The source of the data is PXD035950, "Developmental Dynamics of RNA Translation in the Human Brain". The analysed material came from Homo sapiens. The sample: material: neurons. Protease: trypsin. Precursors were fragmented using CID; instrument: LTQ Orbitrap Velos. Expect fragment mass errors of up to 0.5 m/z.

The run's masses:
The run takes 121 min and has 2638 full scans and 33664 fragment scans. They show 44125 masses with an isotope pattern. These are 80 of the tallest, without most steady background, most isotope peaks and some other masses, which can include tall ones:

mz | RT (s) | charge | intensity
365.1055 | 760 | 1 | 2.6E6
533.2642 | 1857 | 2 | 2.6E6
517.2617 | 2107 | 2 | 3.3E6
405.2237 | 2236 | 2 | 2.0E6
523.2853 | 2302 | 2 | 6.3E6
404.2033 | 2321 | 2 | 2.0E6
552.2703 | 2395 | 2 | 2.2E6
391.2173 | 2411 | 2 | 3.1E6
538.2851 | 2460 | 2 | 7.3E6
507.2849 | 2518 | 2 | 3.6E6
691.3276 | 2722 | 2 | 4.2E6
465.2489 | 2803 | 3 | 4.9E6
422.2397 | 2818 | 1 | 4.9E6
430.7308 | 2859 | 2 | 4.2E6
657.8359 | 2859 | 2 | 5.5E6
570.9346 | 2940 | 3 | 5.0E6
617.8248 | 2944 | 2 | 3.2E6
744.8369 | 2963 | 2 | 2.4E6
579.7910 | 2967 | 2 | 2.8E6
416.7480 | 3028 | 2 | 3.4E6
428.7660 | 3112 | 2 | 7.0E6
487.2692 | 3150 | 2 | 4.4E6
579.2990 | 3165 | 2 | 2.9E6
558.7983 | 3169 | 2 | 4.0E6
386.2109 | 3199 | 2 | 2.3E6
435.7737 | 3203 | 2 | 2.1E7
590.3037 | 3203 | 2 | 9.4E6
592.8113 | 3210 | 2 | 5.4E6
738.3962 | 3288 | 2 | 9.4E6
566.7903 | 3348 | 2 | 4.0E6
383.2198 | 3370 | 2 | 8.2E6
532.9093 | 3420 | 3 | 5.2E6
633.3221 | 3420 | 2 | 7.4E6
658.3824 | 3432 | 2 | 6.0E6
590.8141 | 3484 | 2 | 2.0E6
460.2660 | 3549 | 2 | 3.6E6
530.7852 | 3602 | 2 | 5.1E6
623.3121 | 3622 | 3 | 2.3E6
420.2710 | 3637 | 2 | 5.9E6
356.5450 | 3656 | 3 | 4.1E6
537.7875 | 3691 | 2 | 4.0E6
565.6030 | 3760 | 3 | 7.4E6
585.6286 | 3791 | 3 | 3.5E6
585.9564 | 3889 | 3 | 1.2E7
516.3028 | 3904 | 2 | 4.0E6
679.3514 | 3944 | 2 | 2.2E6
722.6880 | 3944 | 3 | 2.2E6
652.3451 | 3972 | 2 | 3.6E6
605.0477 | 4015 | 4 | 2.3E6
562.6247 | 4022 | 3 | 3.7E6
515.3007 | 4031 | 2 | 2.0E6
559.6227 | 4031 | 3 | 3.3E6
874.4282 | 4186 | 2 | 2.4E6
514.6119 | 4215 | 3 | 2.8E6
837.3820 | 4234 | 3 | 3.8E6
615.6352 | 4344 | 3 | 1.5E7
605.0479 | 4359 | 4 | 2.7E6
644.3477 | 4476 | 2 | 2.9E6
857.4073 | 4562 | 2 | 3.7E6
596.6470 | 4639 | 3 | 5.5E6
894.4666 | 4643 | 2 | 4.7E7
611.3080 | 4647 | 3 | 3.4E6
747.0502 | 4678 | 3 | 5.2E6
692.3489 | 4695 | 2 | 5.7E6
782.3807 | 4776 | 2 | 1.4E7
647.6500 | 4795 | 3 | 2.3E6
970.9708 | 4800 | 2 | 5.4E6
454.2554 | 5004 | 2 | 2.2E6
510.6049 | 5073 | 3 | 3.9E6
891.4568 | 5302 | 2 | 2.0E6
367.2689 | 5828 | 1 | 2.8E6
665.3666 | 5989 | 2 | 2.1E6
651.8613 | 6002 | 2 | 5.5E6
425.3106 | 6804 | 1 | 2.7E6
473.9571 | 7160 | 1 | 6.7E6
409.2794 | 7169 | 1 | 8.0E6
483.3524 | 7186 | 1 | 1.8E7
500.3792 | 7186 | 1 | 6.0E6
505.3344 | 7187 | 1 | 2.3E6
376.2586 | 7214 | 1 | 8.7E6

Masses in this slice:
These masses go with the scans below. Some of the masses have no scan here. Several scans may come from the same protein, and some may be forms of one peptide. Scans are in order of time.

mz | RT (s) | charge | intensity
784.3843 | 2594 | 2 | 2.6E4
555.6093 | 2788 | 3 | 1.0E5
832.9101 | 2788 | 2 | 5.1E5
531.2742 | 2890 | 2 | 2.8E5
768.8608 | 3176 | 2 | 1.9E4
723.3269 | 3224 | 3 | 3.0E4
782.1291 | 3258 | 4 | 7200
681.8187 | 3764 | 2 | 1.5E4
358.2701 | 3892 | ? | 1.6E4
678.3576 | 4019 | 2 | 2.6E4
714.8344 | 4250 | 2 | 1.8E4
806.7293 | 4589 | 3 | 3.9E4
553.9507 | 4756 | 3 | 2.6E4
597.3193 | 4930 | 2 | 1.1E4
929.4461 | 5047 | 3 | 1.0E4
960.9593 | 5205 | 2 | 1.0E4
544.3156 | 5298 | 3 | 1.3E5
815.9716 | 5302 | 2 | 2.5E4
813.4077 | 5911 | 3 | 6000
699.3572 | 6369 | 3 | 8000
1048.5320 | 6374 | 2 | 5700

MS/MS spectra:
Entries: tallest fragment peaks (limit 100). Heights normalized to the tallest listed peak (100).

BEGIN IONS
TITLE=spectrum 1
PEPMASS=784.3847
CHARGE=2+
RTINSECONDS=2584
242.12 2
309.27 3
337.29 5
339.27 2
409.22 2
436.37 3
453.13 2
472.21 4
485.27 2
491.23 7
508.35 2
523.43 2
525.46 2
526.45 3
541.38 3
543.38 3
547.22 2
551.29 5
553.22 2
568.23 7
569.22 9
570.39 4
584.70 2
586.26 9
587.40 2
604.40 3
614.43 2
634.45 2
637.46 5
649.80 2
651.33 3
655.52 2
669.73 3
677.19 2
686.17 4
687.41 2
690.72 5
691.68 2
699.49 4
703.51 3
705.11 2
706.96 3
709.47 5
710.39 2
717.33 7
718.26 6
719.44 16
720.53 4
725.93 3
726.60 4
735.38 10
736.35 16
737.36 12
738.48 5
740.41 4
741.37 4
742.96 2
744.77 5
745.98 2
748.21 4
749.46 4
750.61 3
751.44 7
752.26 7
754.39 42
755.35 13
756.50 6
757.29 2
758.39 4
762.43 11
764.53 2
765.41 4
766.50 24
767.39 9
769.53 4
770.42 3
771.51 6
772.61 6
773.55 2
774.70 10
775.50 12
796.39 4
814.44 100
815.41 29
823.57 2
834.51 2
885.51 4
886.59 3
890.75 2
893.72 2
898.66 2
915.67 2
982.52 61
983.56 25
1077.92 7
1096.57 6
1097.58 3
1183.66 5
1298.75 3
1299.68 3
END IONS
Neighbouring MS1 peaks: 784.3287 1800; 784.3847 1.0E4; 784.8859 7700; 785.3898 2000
Proposed sequence: GLVDSNPAPPESQEK
Reliability: secure
Source protein: Cytochrome c oxidase copper chaperone (COX17, Q14061)
Matched peaks: 814.44 = y7, 982.52 = y9, 754.39 = b8, 815.41 = y7 isotope, 983.56 = y9 isotope, 736.35 = b8-H2O, 755.35 = b8 isotope, 775.50 = prec-H2O^2, 569.22 = b6-NH3, 586.26 = b6, 568.23 = b6-H2O, 491.23 = y4, 717.33 = y6, 1096.57 = y10, 1183.66 = y11, 796.39 = y7-H2O, 885.51 = y8, 472.21 = b5, 570.39 = b6-NH3 isotope, 1097.58 = y10 isotope, 587.40 = b6 isotope

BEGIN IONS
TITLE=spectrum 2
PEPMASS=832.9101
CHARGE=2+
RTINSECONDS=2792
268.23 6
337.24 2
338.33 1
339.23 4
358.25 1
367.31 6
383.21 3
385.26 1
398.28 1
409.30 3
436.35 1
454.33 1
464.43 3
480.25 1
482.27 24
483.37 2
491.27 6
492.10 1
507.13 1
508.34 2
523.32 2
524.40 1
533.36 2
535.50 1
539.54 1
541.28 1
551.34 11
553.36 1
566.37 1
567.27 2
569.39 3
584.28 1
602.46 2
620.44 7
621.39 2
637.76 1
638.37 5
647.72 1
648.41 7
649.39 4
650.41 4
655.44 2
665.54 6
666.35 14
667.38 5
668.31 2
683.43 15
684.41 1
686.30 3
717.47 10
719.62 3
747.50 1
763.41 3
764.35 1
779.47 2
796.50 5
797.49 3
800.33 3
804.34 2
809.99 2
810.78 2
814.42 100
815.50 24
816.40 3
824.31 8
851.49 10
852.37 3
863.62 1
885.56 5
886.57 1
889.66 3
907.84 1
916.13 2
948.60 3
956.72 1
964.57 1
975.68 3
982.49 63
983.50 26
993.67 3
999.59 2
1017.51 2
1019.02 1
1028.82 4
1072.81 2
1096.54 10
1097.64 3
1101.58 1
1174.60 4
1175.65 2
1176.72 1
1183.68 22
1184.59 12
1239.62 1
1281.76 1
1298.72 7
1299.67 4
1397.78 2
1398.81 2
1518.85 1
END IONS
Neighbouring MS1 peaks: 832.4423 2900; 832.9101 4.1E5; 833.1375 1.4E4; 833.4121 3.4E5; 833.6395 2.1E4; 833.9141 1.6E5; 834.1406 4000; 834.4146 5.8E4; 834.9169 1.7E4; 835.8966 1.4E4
Relative to scan 1, the neutral mass is about 97.05 Da heavier. Shared peaks include that scan's y4, y6, y7, y8, y9, y10 and y11. Moved by the same mass: that scan's b5 to 569.39 (b6 here), b6 to 683.43 (b7 here), b8 to 851.49 (b9 here).
Proposed sequence: PGLVDSNPAPPESQEK
Reliability: secure
Source protein: Cytochrome c oxidase copper chaperone (COX17, Q14061)
Matched peaks: 814.42 = y7, 982.49 = y9, 983.50 = y9 isotope, 482.27 = b5, 815.50 = y7 isotope, 1183.68 = y11, 683.43 = b7, 666.35 = b7-NH3, 1184.59 = y11 isotope, 551.34 = b6-H2O, 851.49 = b9, 717.47 = y6, 1096.54 = y10, 1298.72 = y12, 620.44 = y5, 367.31 = b4, 665.54 = b7-H2O, 268.23 = b3, 491.27 = y4, 796.50 = y7-H2O, 667.38 = b7-NH3 isotope, 885.56 = y8, 1174.60 = b12, 1299.67 = y12 isotope, 339.23 = a4, 763.41 = b8-NH3, 569.39 = b6, 464.43 = b5-H2O, 852.37 = b9 isotope, 1097.64 = y10 isotope, 948.60 = b10, 1017.51 = a11, 655.44 = a7, 483.37 = b5 isotope, 1175.65 = b12 isotope, 621.39 = y5 isotope, 684.41 = b7 isotope, 492.10 = y4 isotope, 764.35 = b8-NH3 isotope, 886.57 = y8 isotope

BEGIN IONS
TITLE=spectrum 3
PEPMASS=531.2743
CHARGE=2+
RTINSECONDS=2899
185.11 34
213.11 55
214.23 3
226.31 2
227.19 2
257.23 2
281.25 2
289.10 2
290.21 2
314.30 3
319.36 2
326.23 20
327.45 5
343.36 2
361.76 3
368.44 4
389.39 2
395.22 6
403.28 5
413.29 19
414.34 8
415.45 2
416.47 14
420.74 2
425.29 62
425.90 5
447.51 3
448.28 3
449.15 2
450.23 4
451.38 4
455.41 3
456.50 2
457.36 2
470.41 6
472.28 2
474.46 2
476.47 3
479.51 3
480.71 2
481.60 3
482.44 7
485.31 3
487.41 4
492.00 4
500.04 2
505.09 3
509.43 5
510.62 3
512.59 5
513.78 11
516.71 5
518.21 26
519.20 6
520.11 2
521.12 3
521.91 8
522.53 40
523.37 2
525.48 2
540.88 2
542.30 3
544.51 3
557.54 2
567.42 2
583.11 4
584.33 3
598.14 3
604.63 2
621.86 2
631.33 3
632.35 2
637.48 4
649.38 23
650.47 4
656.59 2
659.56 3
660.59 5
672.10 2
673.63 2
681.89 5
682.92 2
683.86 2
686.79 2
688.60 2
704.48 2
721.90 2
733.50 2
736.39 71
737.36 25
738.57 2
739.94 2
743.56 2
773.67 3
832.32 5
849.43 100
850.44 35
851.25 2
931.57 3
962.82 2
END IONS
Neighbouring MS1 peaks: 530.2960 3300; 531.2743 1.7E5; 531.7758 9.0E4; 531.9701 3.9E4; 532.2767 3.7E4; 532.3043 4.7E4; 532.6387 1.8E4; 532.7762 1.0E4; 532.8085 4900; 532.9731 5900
Proposed sequence: IVLSMDNNR
Reliability: secure
Source protein: Keratin, type II cytoskeletal 72 (KRT72, Q14CN4) (or a close relative), a common contaminant
Matched peaks: 849.43 = y7, 736.39 = y6, 425.29 = y7^2, 213.11 = b2, 522.53 = prec-H2O^2, 850.44 = y7 isotope, 185.11 = a2, 518.21 = y4, 737.36 = y6 isotope, 649.38 = y5, 326.23 = b3, 413.29 = b4, 416.47 = y7-H2O^2, 519.20 = y4 isotope, 395.22 = b4-H2O, 403.28 = y3, 650.47 = y5 isotope

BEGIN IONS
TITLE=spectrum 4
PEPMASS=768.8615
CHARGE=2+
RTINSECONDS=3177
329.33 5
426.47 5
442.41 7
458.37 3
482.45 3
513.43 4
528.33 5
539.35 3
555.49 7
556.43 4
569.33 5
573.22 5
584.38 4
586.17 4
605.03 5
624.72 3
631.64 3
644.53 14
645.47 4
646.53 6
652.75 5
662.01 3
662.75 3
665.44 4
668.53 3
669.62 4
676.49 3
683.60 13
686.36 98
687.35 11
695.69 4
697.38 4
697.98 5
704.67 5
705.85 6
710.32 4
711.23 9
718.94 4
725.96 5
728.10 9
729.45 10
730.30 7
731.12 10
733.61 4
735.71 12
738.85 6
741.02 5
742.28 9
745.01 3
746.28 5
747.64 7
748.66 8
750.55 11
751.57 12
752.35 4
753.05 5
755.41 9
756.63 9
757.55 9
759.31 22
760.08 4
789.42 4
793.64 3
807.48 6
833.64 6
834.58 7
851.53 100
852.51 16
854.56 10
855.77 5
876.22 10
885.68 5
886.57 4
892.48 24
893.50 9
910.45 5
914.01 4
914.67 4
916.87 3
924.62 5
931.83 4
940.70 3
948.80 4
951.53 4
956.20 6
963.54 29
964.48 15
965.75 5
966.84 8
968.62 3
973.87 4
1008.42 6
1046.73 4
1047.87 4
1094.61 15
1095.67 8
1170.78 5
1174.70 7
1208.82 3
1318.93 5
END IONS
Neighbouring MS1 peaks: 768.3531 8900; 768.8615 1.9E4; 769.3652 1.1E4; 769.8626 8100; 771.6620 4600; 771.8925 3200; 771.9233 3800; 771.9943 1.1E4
Relative to scan 2, the neutral mass is about 128.10 Da lighter. Recurring here: that scan's b5, b6, b7, b9 and b12. Moved by the same mass: that scan's y7 to 686.36 (y6 here), y8 to 757.55 (y7 here), y9 to 854.56 (y8 here), y10 to 968.62 (y9 here), y12 to 1170.78 (y11 here).
Proposed sequence: PGLVDSNPAPPESQE
Reliability: secure
Source protein: Cytochrome c oxidase copper chaperone (COX17, Q14061)
Matched peaks: 851.53 = b9, 686.36 = y6, 852.51 = b9 isotope, 683.60 = b7, 687.35 = y6 isotope, 854.56 = y8, 757.55 = y7, 1174.70 = b12, 834.58 = b9-NH3, 833.64 = b9-H2O, 1170.78 = y11, 569.33 = b6, 665.44 = b7-H2O, 951.53 = y9-NH3, 968.62 = y9, 482.45 = b5, 668.53 = y6-H2O

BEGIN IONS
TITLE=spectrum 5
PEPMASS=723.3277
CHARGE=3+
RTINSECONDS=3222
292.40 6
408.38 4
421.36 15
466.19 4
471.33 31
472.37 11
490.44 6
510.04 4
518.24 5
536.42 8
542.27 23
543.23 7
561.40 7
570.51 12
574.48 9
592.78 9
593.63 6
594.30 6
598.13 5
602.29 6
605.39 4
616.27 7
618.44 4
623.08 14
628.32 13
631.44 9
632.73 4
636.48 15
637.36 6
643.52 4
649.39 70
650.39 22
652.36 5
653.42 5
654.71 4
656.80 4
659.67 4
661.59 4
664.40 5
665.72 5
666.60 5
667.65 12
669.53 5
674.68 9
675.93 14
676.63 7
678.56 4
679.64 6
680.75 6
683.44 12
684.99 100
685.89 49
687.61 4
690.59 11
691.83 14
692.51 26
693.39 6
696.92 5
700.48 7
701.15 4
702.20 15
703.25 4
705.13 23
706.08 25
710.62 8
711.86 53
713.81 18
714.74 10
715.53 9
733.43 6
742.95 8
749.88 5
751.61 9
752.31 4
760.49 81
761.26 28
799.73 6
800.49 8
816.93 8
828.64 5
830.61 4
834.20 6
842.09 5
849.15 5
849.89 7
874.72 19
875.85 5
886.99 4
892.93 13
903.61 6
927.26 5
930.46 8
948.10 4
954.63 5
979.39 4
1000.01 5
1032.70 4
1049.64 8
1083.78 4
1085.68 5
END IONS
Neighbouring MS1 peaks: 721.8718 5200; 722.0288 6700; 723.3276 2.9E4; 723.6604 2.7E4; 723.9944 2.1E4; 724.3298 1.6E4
Proposed sequence: KYEDIC[Trioxidation]PSTHNM[Oxidation]DVPNIK
Reliability: favoured
Source protein: Eukaryotic translation initiation factor 5A-1 (EIF5A, P63241) (or a close relative), if the peptide is right
Matched peaks: 684.99 = y12^2, 760.49 = y13^2, 649.39 = b5, 471.33 = y4, 542.27 = y9^2, 650.39 = b5 isotope, 874.72 = y15^2, 636.48 = y11^2, 421.36 = b3, 675.93 = y12-H2O^2, 570.51 = y5, 472.37 = y4 isotope, 751.61 = y13-H2O^2, 592.78 = y10^2, 816.93 = y14^2, 536.42 = b4

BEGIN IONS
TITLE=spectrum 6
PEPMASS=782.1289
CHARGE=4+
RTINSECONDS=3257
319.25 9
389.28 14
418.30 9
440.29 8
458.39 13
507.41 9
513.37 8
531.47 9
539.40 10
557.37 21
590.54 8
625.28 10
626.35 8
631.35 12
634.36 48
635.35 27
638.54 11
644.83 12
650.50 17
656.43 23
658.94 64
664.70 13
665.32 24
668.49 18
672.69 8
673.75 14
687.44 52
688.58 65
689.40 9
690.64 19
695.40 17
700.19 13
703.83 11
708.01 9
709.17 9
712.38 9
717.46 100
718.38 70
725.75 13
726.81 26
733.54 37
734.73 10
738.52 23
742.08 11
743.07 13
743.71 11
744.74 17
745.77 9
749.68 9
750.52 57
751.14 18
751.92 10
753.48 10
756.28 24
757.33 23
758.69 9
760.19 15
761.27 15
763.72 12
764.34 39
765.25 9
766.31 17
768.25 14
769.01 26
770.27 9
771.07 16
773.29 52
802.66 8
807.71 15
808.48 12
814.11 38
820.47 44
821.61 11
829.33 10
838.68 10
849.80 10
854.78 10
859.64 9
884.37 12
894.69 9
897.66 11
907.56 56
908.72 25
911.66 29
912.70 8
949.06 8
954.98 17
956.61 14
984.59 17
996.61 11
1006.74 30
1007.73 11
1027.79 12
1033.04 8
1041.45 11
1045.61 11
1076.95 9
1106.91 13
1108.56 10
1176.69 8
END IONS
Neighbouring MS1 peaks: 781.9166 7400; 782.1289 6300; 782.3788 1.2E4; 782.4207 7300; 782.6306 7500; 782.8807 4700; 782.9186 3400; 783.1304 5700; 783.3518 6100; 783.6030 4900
Proposed sequence: DSRPAM[Oxidation]APGSSHLGAPASTTTAADATPSGSLAR
Reliability: outside chance
Source protein: Coronin-1B (CORO1B, Q9BR76), if the peptide is right
Matched peaks: 687.44 = y7, 814.11 = b26^3, 1045.61 = y11, 859.64 = y9

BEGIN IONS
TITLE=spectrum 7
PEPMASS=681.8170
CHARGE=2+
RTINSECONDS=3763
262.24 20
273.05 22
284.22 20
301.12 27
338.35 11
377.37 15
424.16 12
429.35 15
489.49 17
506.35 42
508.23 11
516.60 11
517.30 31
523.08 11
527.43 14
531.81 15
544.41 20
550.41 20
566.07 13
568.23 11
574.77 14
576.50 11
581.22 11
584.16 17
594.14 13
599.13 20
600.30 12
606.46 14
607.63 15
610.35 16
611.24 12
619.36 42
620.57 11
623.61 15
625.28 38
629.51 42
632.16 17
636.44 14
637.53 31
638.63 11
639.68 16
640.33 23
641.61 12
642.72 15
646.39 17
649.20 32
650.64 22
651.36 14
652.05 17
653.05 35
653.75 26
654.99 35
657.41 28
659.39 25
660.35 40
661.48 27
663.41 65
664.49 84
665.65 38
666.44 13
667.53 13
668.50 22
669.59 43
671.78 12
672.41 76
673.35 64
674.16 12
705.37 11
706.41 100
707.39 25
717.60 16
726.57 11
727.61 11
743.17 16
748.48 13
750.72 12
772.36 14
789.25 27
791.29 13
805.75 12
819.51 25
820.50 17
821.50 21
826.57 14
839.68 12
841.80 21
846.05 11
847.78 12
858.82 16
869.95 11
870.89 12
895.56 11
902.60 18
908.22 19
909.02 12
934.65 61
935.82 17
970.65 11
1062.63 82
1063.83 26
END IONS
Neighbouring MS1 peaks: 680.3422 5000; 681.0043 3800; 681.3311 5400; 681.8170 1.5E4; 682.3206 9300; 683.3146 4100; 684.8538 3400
Proposed sequence: NWQDISLEDSR
Reliability: secure
Source protein: Large ribosomal subunit protein mL50 (MRPL50, Q8N5N7)
Matched peaks: 706.41 = y6, 1062.63 = y9, 934.65 = y8, 506.35 = y4, 619.36 = y5, 657.41 = b5, 819.51 = y7, 707.39 = y6 isotope, 640.33 = b5-NH3, 544.41 = b4, 284.22 = b2-NH3, 262.24 = y2, 820.50 = y7 isotope, 935.82 = y8 isotope, 429.35 = b3, 377.37 = y3

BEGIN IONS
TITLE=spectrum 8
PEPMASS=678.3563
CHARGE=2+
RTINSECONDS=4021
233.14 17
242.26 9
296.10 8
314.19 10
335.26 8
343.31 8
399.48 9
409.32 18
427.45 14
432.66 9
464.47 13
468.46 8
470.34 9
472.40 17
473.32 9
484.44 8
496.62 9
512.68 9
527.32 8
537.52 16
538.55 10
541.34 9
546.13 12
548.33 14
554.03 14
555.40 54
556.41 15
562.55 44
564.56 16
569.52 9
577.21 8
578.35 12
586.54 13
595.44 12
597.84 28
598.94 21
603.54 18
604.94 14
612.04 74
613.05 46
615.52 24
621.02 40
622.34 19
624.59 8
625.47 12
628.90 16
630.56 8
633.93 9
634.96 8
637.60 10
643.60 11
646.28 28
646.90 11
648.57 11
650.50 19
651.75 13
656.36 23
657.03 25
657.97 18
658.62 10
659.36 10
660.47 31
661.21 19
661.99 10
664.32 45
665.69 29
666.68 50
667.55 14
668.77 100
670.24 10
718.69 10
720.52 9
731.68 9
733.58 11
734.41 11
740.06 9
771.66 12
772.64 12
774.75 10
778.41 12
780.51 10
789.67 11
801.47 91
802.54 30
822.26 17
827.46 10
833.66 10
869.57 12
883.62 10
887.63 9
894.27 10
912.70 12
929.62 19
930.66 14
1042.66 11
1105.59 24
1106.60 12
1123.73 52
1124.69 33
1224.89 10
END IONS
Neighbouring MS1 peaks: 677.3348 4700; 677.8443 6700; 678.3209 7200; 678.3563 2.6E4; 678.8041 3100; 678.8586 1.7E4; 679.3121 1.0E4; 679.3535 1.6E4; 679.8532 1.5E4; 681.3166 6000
Proposed sequence: ELALQPKDDIVD
Reliability: secure
Source protein: Glycine--tRNA ligase (GARS1, P41250)
Matched peaks: 801.47 = y7, 612.04 = b11^2, 555.40 = b5, 1123.73 = b10, 562.55 = b10^2, 1124.69 = b10 isotope, 802.54 = y7 isotope, 1105.59 = b10-H2O, 929.62 = y8, 409.32 = b4-H2O, 233.14 = y2, 537.52 = b5-H2O, 556.41 = b5 isotope, 427.45 = b4, 930.66 = y8 isotope, 1106.60 = b10-H2O isotope, 1042.66 = y9, 314.19 = b3, 780.51 = b7, 527.32 = a5, 296.10 = b3-H2O

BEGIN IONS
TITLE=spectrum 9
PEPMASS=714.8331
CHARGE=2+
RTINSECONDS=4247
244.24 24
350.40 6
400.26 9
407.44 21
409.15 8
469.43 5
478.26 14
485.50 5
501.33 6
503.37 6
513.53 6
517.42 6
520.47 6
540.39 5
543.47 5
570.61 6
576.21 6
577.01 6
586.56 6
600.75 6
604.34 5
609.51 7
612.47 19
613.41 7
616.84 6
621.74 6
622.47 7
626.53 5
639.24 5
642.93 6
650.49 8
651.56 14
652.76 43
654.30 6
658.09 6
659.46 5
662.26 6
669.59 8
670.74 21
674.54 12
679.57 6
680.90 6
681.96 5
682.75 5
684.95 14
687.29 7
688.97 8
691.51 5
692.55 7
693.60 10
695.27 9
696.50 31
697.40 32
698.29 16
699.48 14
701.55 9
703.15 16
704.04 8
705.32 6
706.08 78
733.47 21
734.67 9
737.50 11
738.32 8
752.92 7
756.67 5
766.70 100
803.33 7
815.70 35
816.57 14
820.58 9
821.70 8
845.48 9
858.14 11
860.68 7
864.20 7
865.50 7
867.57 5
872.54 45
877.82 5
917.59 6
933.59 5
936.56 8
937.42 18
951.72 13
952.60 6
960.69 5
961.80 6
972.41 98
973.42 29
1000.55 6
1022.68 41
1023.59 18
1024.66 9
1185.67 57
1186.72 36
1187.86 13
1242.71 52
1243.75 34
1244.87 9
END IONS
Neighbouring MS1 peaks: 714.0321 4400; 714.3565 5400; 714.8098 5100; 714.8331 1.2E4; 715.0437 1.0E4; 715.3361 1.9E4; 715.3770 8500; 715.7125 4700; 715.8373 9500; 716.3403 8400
Proposed sequence: IHVYGYSMAYGPA
Reliability: secure
Source protein: 14 kDa phosphohistidine phosphatase (PHPT1, Q9NRX4)
Matched peaks: 706.08 = prec-H2O^2, 1185.67 = b10, 1242.71 = b11, 1022.68 = b9, 1186.72 = b10 isotope, 1243.75 = b11 isotope, 696.50 = y7, 244.24 = y3, 407.44 = y4, 733.47 = b6, 1023.59 = b9 isotope, 478.26 = y5, 820.58 = b7, 609.51 = y6, 513.53 = b4, 350.40 = b3, 485.50 = a4, 933.59 = b8-H2O

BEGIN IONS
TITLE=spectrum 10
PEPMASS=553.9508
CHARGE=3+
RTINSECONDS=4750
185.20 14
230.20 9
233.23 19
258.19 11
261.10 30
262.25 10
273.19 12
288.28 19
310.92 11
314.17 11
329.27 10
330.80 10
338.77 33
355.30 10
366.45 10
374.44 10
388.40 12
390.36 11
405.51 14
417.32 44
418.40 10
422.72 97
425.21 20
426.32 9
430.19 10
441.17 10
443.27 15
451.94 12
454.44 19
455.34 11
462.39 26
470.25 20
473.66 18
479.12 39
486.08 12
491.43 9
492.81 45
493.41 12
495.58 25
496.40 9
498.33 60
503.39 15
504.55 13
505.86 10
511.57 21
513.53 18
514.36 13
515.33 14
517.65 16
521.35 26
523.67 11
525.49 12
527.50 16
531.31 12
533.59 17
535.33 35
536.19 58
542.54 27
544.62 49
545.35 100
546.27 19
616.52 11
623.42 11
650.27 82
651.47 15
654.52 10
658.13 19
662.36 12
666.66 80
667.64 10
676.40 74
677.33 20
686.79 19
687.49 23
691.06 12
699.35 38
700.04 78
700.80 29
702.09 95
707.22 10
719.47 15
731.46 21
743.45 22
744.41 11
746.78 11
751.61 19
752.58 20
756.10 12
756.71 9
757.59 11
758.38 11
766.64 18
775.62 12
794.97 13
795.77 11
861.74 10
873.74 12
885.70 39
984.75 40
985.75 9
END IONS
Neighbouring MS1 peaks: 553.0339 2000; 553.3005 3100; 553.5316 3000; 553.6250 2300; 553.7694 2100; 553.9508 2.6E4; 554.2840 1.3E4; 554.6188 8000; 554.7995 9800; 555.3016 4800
Proposed sequence: AGEAGKLEEVMQELR
Reliability: secure
Source protein: Coronin-1B (CORO1B, Q9BR76)
Matched peaks: 545.35 = y4, 702.09 = y12^2, 666.66 = y11^2, 676.40 = y5, 492.81 = b10^2, 417.32 = y3, 338.77 = y5^2, 743.45 = b14^2, 677.33 = y5 isotope, 288.28 = y2, 546.27 = y4 isotope, 766.64 = y13^2, 443.27 = b9^2, 794.97 = y14^2, 258.19 = b3, 329.27 = b4, 418.40 = y3 isotope, 230.20 = a3

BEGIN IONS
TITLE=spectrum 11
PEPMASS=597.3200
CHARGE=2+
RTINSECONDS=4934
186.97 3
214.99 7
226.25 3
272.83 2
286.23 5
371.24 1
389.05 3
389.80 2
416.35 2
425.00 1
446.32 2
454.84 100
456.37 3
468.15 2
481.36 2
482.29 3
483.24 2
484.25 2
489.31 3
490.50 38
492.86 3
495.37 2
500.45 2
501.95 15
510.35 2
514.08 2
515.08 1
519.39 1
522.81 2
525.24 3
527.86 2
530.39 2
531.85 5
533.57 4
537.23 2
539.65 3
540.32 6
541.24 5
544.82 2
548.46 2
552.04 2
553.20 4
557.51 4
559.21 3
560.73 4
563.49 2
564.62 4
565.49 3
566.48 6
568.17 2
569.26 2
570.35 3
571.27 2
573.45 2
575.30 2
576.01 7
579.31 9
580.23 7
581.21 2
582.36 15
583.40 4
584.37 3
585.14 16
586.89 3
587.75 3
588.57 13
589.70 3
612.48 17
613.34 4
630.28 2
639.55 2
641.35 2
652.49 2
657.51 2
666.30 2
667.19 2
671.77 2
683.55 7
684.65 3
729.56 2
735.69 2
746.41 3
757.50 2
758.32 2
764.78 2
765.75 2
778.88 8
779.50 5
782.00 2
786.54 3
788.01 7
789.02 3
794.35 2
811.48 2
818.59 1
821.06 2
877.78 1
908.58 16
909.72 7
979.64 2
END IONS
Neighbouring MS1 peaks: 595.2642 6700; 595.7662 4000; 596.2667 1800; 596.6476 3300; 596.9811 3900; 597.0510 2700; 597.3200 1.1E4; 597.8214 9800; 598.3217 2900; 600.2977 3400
Proposed sequence: DVAPQAPVHFL
Reliability: secure
Source protein: Adenosine 5'-monophosphoramidase HINT2 (HINT2, Q9BX68)
Matched peaks: 454.84 = y8^2, 490.50 = y9^2, 612.48 = y5, 908.58 = y8, 582.36 = b6, 588.57 = prec-H2O^2, 683.55 = y6, 909.72 = y8 isotope, 286.23 = b3, 583.40 = b6 isotope, 613.34 = y5 isotope, 684.65 = y6 isotope, 416.35 = y3

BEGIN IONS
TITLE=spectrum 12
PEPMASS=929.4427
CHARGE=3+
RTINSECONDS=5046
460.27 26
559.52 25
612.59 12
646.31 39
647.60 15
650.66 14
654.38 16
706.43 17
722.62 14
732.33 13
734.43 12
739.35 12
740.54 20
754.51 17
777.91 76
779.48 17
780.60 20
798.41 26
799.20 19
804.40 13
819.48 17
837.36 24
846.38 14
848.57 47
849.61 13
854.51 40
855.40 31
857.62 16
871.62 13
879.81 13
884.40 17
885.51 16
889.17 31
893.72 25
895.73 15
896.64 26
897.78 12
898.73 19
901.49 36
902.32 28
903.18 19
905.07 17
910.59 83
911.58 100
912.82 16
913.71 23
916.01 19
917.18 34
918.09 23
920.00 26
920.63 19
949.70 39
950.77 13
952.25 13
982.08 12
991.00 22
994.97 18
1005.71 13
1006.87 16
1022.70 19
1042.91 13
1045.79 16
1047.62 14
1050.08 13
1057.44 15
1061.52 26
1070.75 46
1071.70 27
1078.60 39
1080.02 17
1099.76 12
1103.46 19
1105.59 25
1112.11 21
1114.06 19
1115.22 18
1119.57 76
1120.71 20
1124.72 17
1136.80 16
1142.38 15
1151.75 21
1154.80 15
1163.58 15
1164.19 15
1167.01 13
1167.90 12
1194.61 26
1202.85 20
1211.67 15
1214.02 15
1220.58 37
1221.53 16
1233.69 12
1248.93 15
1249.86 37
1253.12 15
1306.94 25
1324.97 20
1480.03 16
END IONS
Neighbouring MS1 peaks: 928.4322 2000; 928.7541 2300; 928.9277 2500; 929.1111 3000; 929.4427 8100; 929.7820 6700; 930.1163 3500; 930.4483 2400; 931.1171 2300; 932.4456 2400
Proposed sequence: VTDYAEEKEIQ[Deamidated]SSNLETAMSVIGDR
Reliability: uncertain
Lower-ranked matches: VTDYAEEKEIQSSNLETAMSVIGDR picked at isotope +1 (outside chance); VTDYAEEKEIQSSN[Deamidated]LETAMSVIGDR (outside chance)
Source protein: Huntingtin-interacting protein K (HYPK, Q9NX55), if the peptide is right
Matched peaks for the first candidate: 910.59 = b16-H2O^2, 848.57 = y8, 1078.60 = y10, 949.70 = y9, 646.31 = y6, 1220.58 = b22^2, 798.41 = b14^2, 460.27 = y4, 559.52 = y5, 1306.94 = b24^2, 740.54 = y14^2, 1154.80 = y21^2, 1164.19 = b21^2, 849.61 = y8 isotope, 950.77 = y9 isotope, 1005.71 = b18^2

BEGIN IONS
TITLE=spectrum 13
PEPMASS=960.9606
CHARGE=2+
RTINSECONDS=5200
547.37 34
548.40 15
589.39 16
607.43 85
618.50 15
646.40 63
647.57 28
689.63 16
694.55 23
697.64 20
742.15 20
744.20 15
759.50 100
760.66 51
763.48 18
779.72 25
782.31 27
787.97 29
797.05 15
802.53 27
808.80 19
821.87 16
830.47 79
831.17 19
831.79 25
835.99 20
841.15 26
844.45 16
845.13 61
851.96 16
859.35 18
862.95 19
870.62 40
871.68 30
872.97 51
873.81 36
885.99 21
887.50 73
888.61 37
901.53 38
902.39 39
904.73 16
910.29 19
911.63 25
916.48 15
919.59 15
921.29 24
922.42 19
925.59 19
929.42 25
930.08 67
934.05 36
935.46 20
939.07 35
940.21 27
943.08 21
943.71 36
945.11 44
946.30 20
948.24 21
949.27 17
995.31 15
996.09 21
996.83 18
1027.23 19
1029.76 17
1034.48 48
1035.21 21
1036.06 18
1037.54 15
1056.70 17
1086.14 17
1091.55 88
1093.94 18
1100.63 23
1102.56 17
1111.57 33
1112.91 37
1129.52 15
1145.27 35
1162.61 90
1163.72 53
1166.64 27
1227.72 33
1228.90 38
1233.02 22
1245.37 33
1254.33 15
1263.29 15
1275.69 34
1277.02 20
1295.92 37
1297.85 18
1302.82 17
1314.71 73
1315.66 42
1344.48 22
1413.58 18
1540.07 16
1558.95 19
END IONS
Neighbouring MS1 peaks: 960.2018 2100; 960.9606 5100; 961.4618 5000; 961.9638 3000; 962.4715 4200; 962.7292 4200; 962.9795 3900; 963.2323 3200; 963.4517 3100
Proposed sequence: YFHVVIAGPQDSPFEGGT
Reliability: secure
Source protein: Ubiquitin-conjugating enzyme E2 N (UBE2N, P61088)
Matched peaks: 759.50 = b6, 1162.61 = y12, 1091.55 = y11, 607.43 = y6, 830.47 = b7, 1314.71 = b12, 887.50 = b8, 646.40 = b5, 1163.72 = y12 isotope, 872.97 = b16^2, 760.66 = b6 isotope, 1034.48 = y10, 1315.66 = b12 isotope, 901.53 = b17^2, 888.61 = b8 isotope, 1275.69 = y13, 547.37 = b4, 1227.72 = b11, 647.57 = b5 isotope, 802.53 = a7, 1558.95 = b14, 548.40 = b4 isotope, 618.50 = a5

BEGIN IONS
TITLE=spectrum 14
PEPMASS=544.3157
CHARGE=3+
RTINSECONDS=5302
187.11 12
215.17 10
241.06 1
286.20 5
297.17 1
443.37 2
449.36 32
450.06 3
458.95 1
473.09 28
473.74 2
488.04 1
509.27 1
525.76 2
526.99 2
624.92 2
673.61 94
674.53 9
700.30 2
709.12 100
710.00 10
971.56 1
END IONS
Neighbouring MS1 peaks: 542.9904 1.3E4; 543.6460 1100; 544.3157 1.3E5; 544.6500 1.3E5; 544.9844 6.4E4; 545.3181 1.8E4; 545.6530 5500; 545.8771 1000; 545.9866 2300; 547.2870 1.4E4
Compared with scan 11, this peptide measures about 437.30 Da heavier. The peaks in common include that scan's b3. Moved by the same mass, divided by the ion's charge: that scan's y8^2 to 673.61 (y12^2 here), y9^2 to 709.12 (y13^2 here).
Proposed sequence: DVAPQAPVHFLVIPK
Reliability: probable
Source protein: Adenosine 5'-monophosphoramidase HINT2 (HINT2, Q9BX68)
Matched peaks: 709.12 = y13^2, 673.61 = y12^2, 449.36 = y12^3 or b9-H2O^2, 473.09 = y13^3, 187.11 = a2, 215.17 = b2, 286.20 = b3, 624.92 = y11^2

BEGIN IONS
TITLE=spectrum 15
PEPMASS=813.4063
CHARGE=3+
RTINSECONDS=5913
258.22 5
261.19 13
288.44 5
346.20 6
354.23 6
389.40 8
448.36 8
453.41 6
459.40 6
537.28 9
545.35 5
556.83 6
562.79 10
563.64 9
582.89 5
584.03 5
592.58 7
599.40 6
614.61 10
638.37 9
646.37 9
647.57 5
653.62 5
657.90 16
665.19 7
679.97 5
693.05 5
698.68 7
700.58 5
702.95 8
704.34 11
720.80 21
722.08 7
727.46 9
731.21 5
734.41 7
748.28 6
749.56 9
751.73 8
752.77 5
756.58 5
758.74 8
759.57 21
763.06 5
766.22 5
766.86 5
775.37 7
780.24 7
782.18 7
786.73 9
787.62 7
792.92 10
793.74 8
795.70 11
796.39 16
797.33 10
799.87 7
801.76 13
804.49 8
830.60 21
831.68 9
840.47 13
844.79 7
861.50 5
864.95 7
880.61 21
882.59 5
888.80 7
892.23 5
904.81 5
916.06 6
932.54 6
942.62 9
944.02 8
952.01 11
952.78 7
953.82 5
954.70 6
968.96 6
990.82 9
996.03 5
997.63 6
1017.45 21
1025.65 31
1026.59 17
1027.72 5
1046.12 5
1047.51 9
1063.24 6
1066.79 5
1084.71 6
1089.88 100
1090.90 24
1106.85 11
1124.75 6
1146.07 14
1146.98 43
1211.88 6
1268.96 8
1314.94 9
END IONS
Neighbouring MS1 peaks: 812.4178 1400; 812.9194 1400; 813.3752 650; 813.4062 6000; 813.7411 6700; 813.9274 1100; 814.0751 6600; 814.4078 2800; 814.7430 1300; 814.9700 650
Compared with scan 13, the neutral mass is about 517.29 Da heavier. Shared peaks include that scan's b5, b6, b7 and b12. Shifted by that mass: scan 13's y6 to 1124.75 (y10 here).
Proposed sequence: YFHVVIAGPQDSPFEGGTFKLE
Reliability: secure
Source protein: Ubiquitin-conjugating enzyme E2 N (UBE2N, P61088)
Matched peaks: 1089.88 = b20^2, 1025.65 = b19^2, 880.61 = y8, 830.60 = b7, 759.57 = b6, 657.90 = b12^2, 1146.07 = b21^2, 840.47 = y16^2, 261.19 = y2, 952.01 = b18^2, 614.61 = b11^2, 646.37 = b5, 831.68 = b7 isotope, 1314.94 = b12, 448.36 = b3, 389.40 = y3, 780.24 = b14^2, 1124.75 = y10

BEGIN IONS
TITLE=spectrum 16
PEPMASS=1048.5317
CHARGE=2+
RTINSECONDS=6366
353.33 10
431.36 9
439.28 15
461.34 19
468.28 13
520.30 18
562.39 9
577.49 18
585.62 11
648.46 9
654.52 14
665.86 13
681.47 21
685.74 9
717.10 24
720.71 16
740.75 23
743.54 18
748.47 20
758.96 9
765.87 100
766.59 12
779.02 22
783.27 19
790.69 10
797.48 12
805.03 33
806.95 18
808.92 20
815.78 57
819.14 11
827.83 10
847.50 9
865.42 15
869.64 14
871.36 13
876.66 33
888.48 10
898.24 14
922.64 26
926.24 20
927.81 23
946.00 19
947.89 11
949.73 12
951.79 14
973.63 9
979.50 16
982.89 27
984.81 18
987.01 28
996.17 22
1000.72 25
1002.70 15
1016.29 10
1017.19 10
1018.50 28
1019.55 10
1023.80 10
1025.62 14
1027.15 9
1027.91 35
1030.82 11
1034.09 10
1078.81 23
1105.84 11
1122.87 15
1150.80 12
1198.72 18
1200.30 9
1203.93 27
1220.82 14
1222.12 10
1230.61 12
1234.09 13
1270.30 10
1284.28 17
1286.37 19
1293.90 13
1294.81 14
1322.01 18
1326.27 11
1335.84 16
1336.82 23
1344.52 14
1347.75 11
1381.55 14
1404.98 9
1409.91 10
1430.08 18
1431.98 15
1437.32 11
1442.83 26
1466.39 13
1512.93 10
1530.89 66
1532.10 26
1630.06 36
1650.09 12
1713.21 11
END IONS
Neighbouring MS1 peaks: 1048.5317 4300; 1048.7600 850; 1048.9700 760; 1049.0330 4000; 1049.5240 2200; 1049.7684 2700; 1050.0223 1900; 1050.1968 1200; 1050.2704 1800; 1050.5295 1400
Proposed sequence: TAFQEALDAAGDKLVVVDFS
Reliability: secure
Source protein: Thioredoxin (TXN, P10599)
Matched peaks: 765.87 = b15^2, 1530.89 = b15, 815.78 = b16^2, 1630.06 = b16, 876.66 = b8, 1018.50 = b10, 1000.72 = b10-H2O, 1078.81 = y10, 743.54 = b7-H2O, 577.49 = b5, 1335.84 = y13, 1431.98 = b14, 1220.82 = y12, 1019.55 = b10 isotope, 1512.93 = b15-H2O, 648.46 = b6, 431.36 = b4-NH3

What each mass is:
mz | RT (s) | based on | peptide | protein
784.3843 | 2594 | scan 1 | GLVDSNPAPPESQEK | COX17
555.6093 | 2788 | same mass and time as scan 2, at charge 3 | PGLVDSNPAPPESQEK | COX17
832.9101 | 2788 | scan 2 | PGLVDSNPAPPESQEK | COX17
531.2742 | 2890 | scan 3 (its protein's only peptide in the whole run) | IVLSMDNNR | KRT72 (or a close relative), a contaminant (rests on one peptide)
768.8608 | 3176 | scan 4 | PGLVDSNPAPPESQE | COX17
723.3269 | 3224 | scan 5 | KYEDIC[Trioxidation]PSTHNM[Oxidation]DVPNIK (uncertain) | EIF5A (or a close relative), if the peptide is right
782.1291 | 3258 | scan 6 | DSRPAM[Oxidation]APGSSHLGAPASTTTAADATPSGSLAR (only a guess) | CORO1B, if the peptide is right
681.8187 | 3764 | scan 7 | NWQDISLEDSR | MRPL50
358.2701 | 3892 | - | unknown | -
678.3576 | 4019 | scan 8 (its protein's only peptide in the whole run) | ELALQPKDDIVD | GARS1 (rests on one peptide)
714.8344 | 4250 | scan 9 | IHVYGYSMAYGPA | PHPT1
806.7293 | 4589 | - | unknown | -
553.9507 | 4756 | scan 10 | AGEAGKLEEVMQELR | CORO1B
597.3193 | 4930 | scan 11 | DVAPQAPVHFL | HINT2
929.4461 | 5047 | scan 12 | VTDYAEEKEIQ[Deamidated]SSNLETAMSVIGDR (only a guess) | HYPK, if the peptide is right
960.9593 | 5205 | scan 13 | YFHVVIAGPQDSPFEGGT | UBE2N
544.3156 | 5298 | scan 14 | DVAPQAPVHFLVIPK | HINT2
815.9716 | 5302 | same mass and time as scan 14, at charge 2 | DVAPQAPVHFLVIPK | HINT2
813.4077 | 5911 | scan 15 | YFHVVIAGPQDSPFEGGTFKLE | UBE2N
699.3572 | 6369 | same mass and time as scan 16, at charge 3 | TAFQEALDAAGDKLVVVDFS | TXN
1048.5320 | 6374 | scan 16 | TAFQEALDAAGDKLVVVDFS | TXN

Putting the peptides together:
- Scans 1, 2 and 4: 3 peptides of Cytochrome c oxidase copper chaperone (COX17, Q14061). These scans cover residues 2-17 of its 63 residues.
- Scans 11 and 14: 2 peptides of Adenosine 5'-monophosphoramidase HINT2 (HINT2, Q9BX68). These scans cover residues 80-94 of its 163 residues.
- Scans 13 and 15: 2 peptides of Ubiquitin-conjugating enzyme E2 N (UBE2N, P61088). These scans cover residues 34-55 of its 152 residues.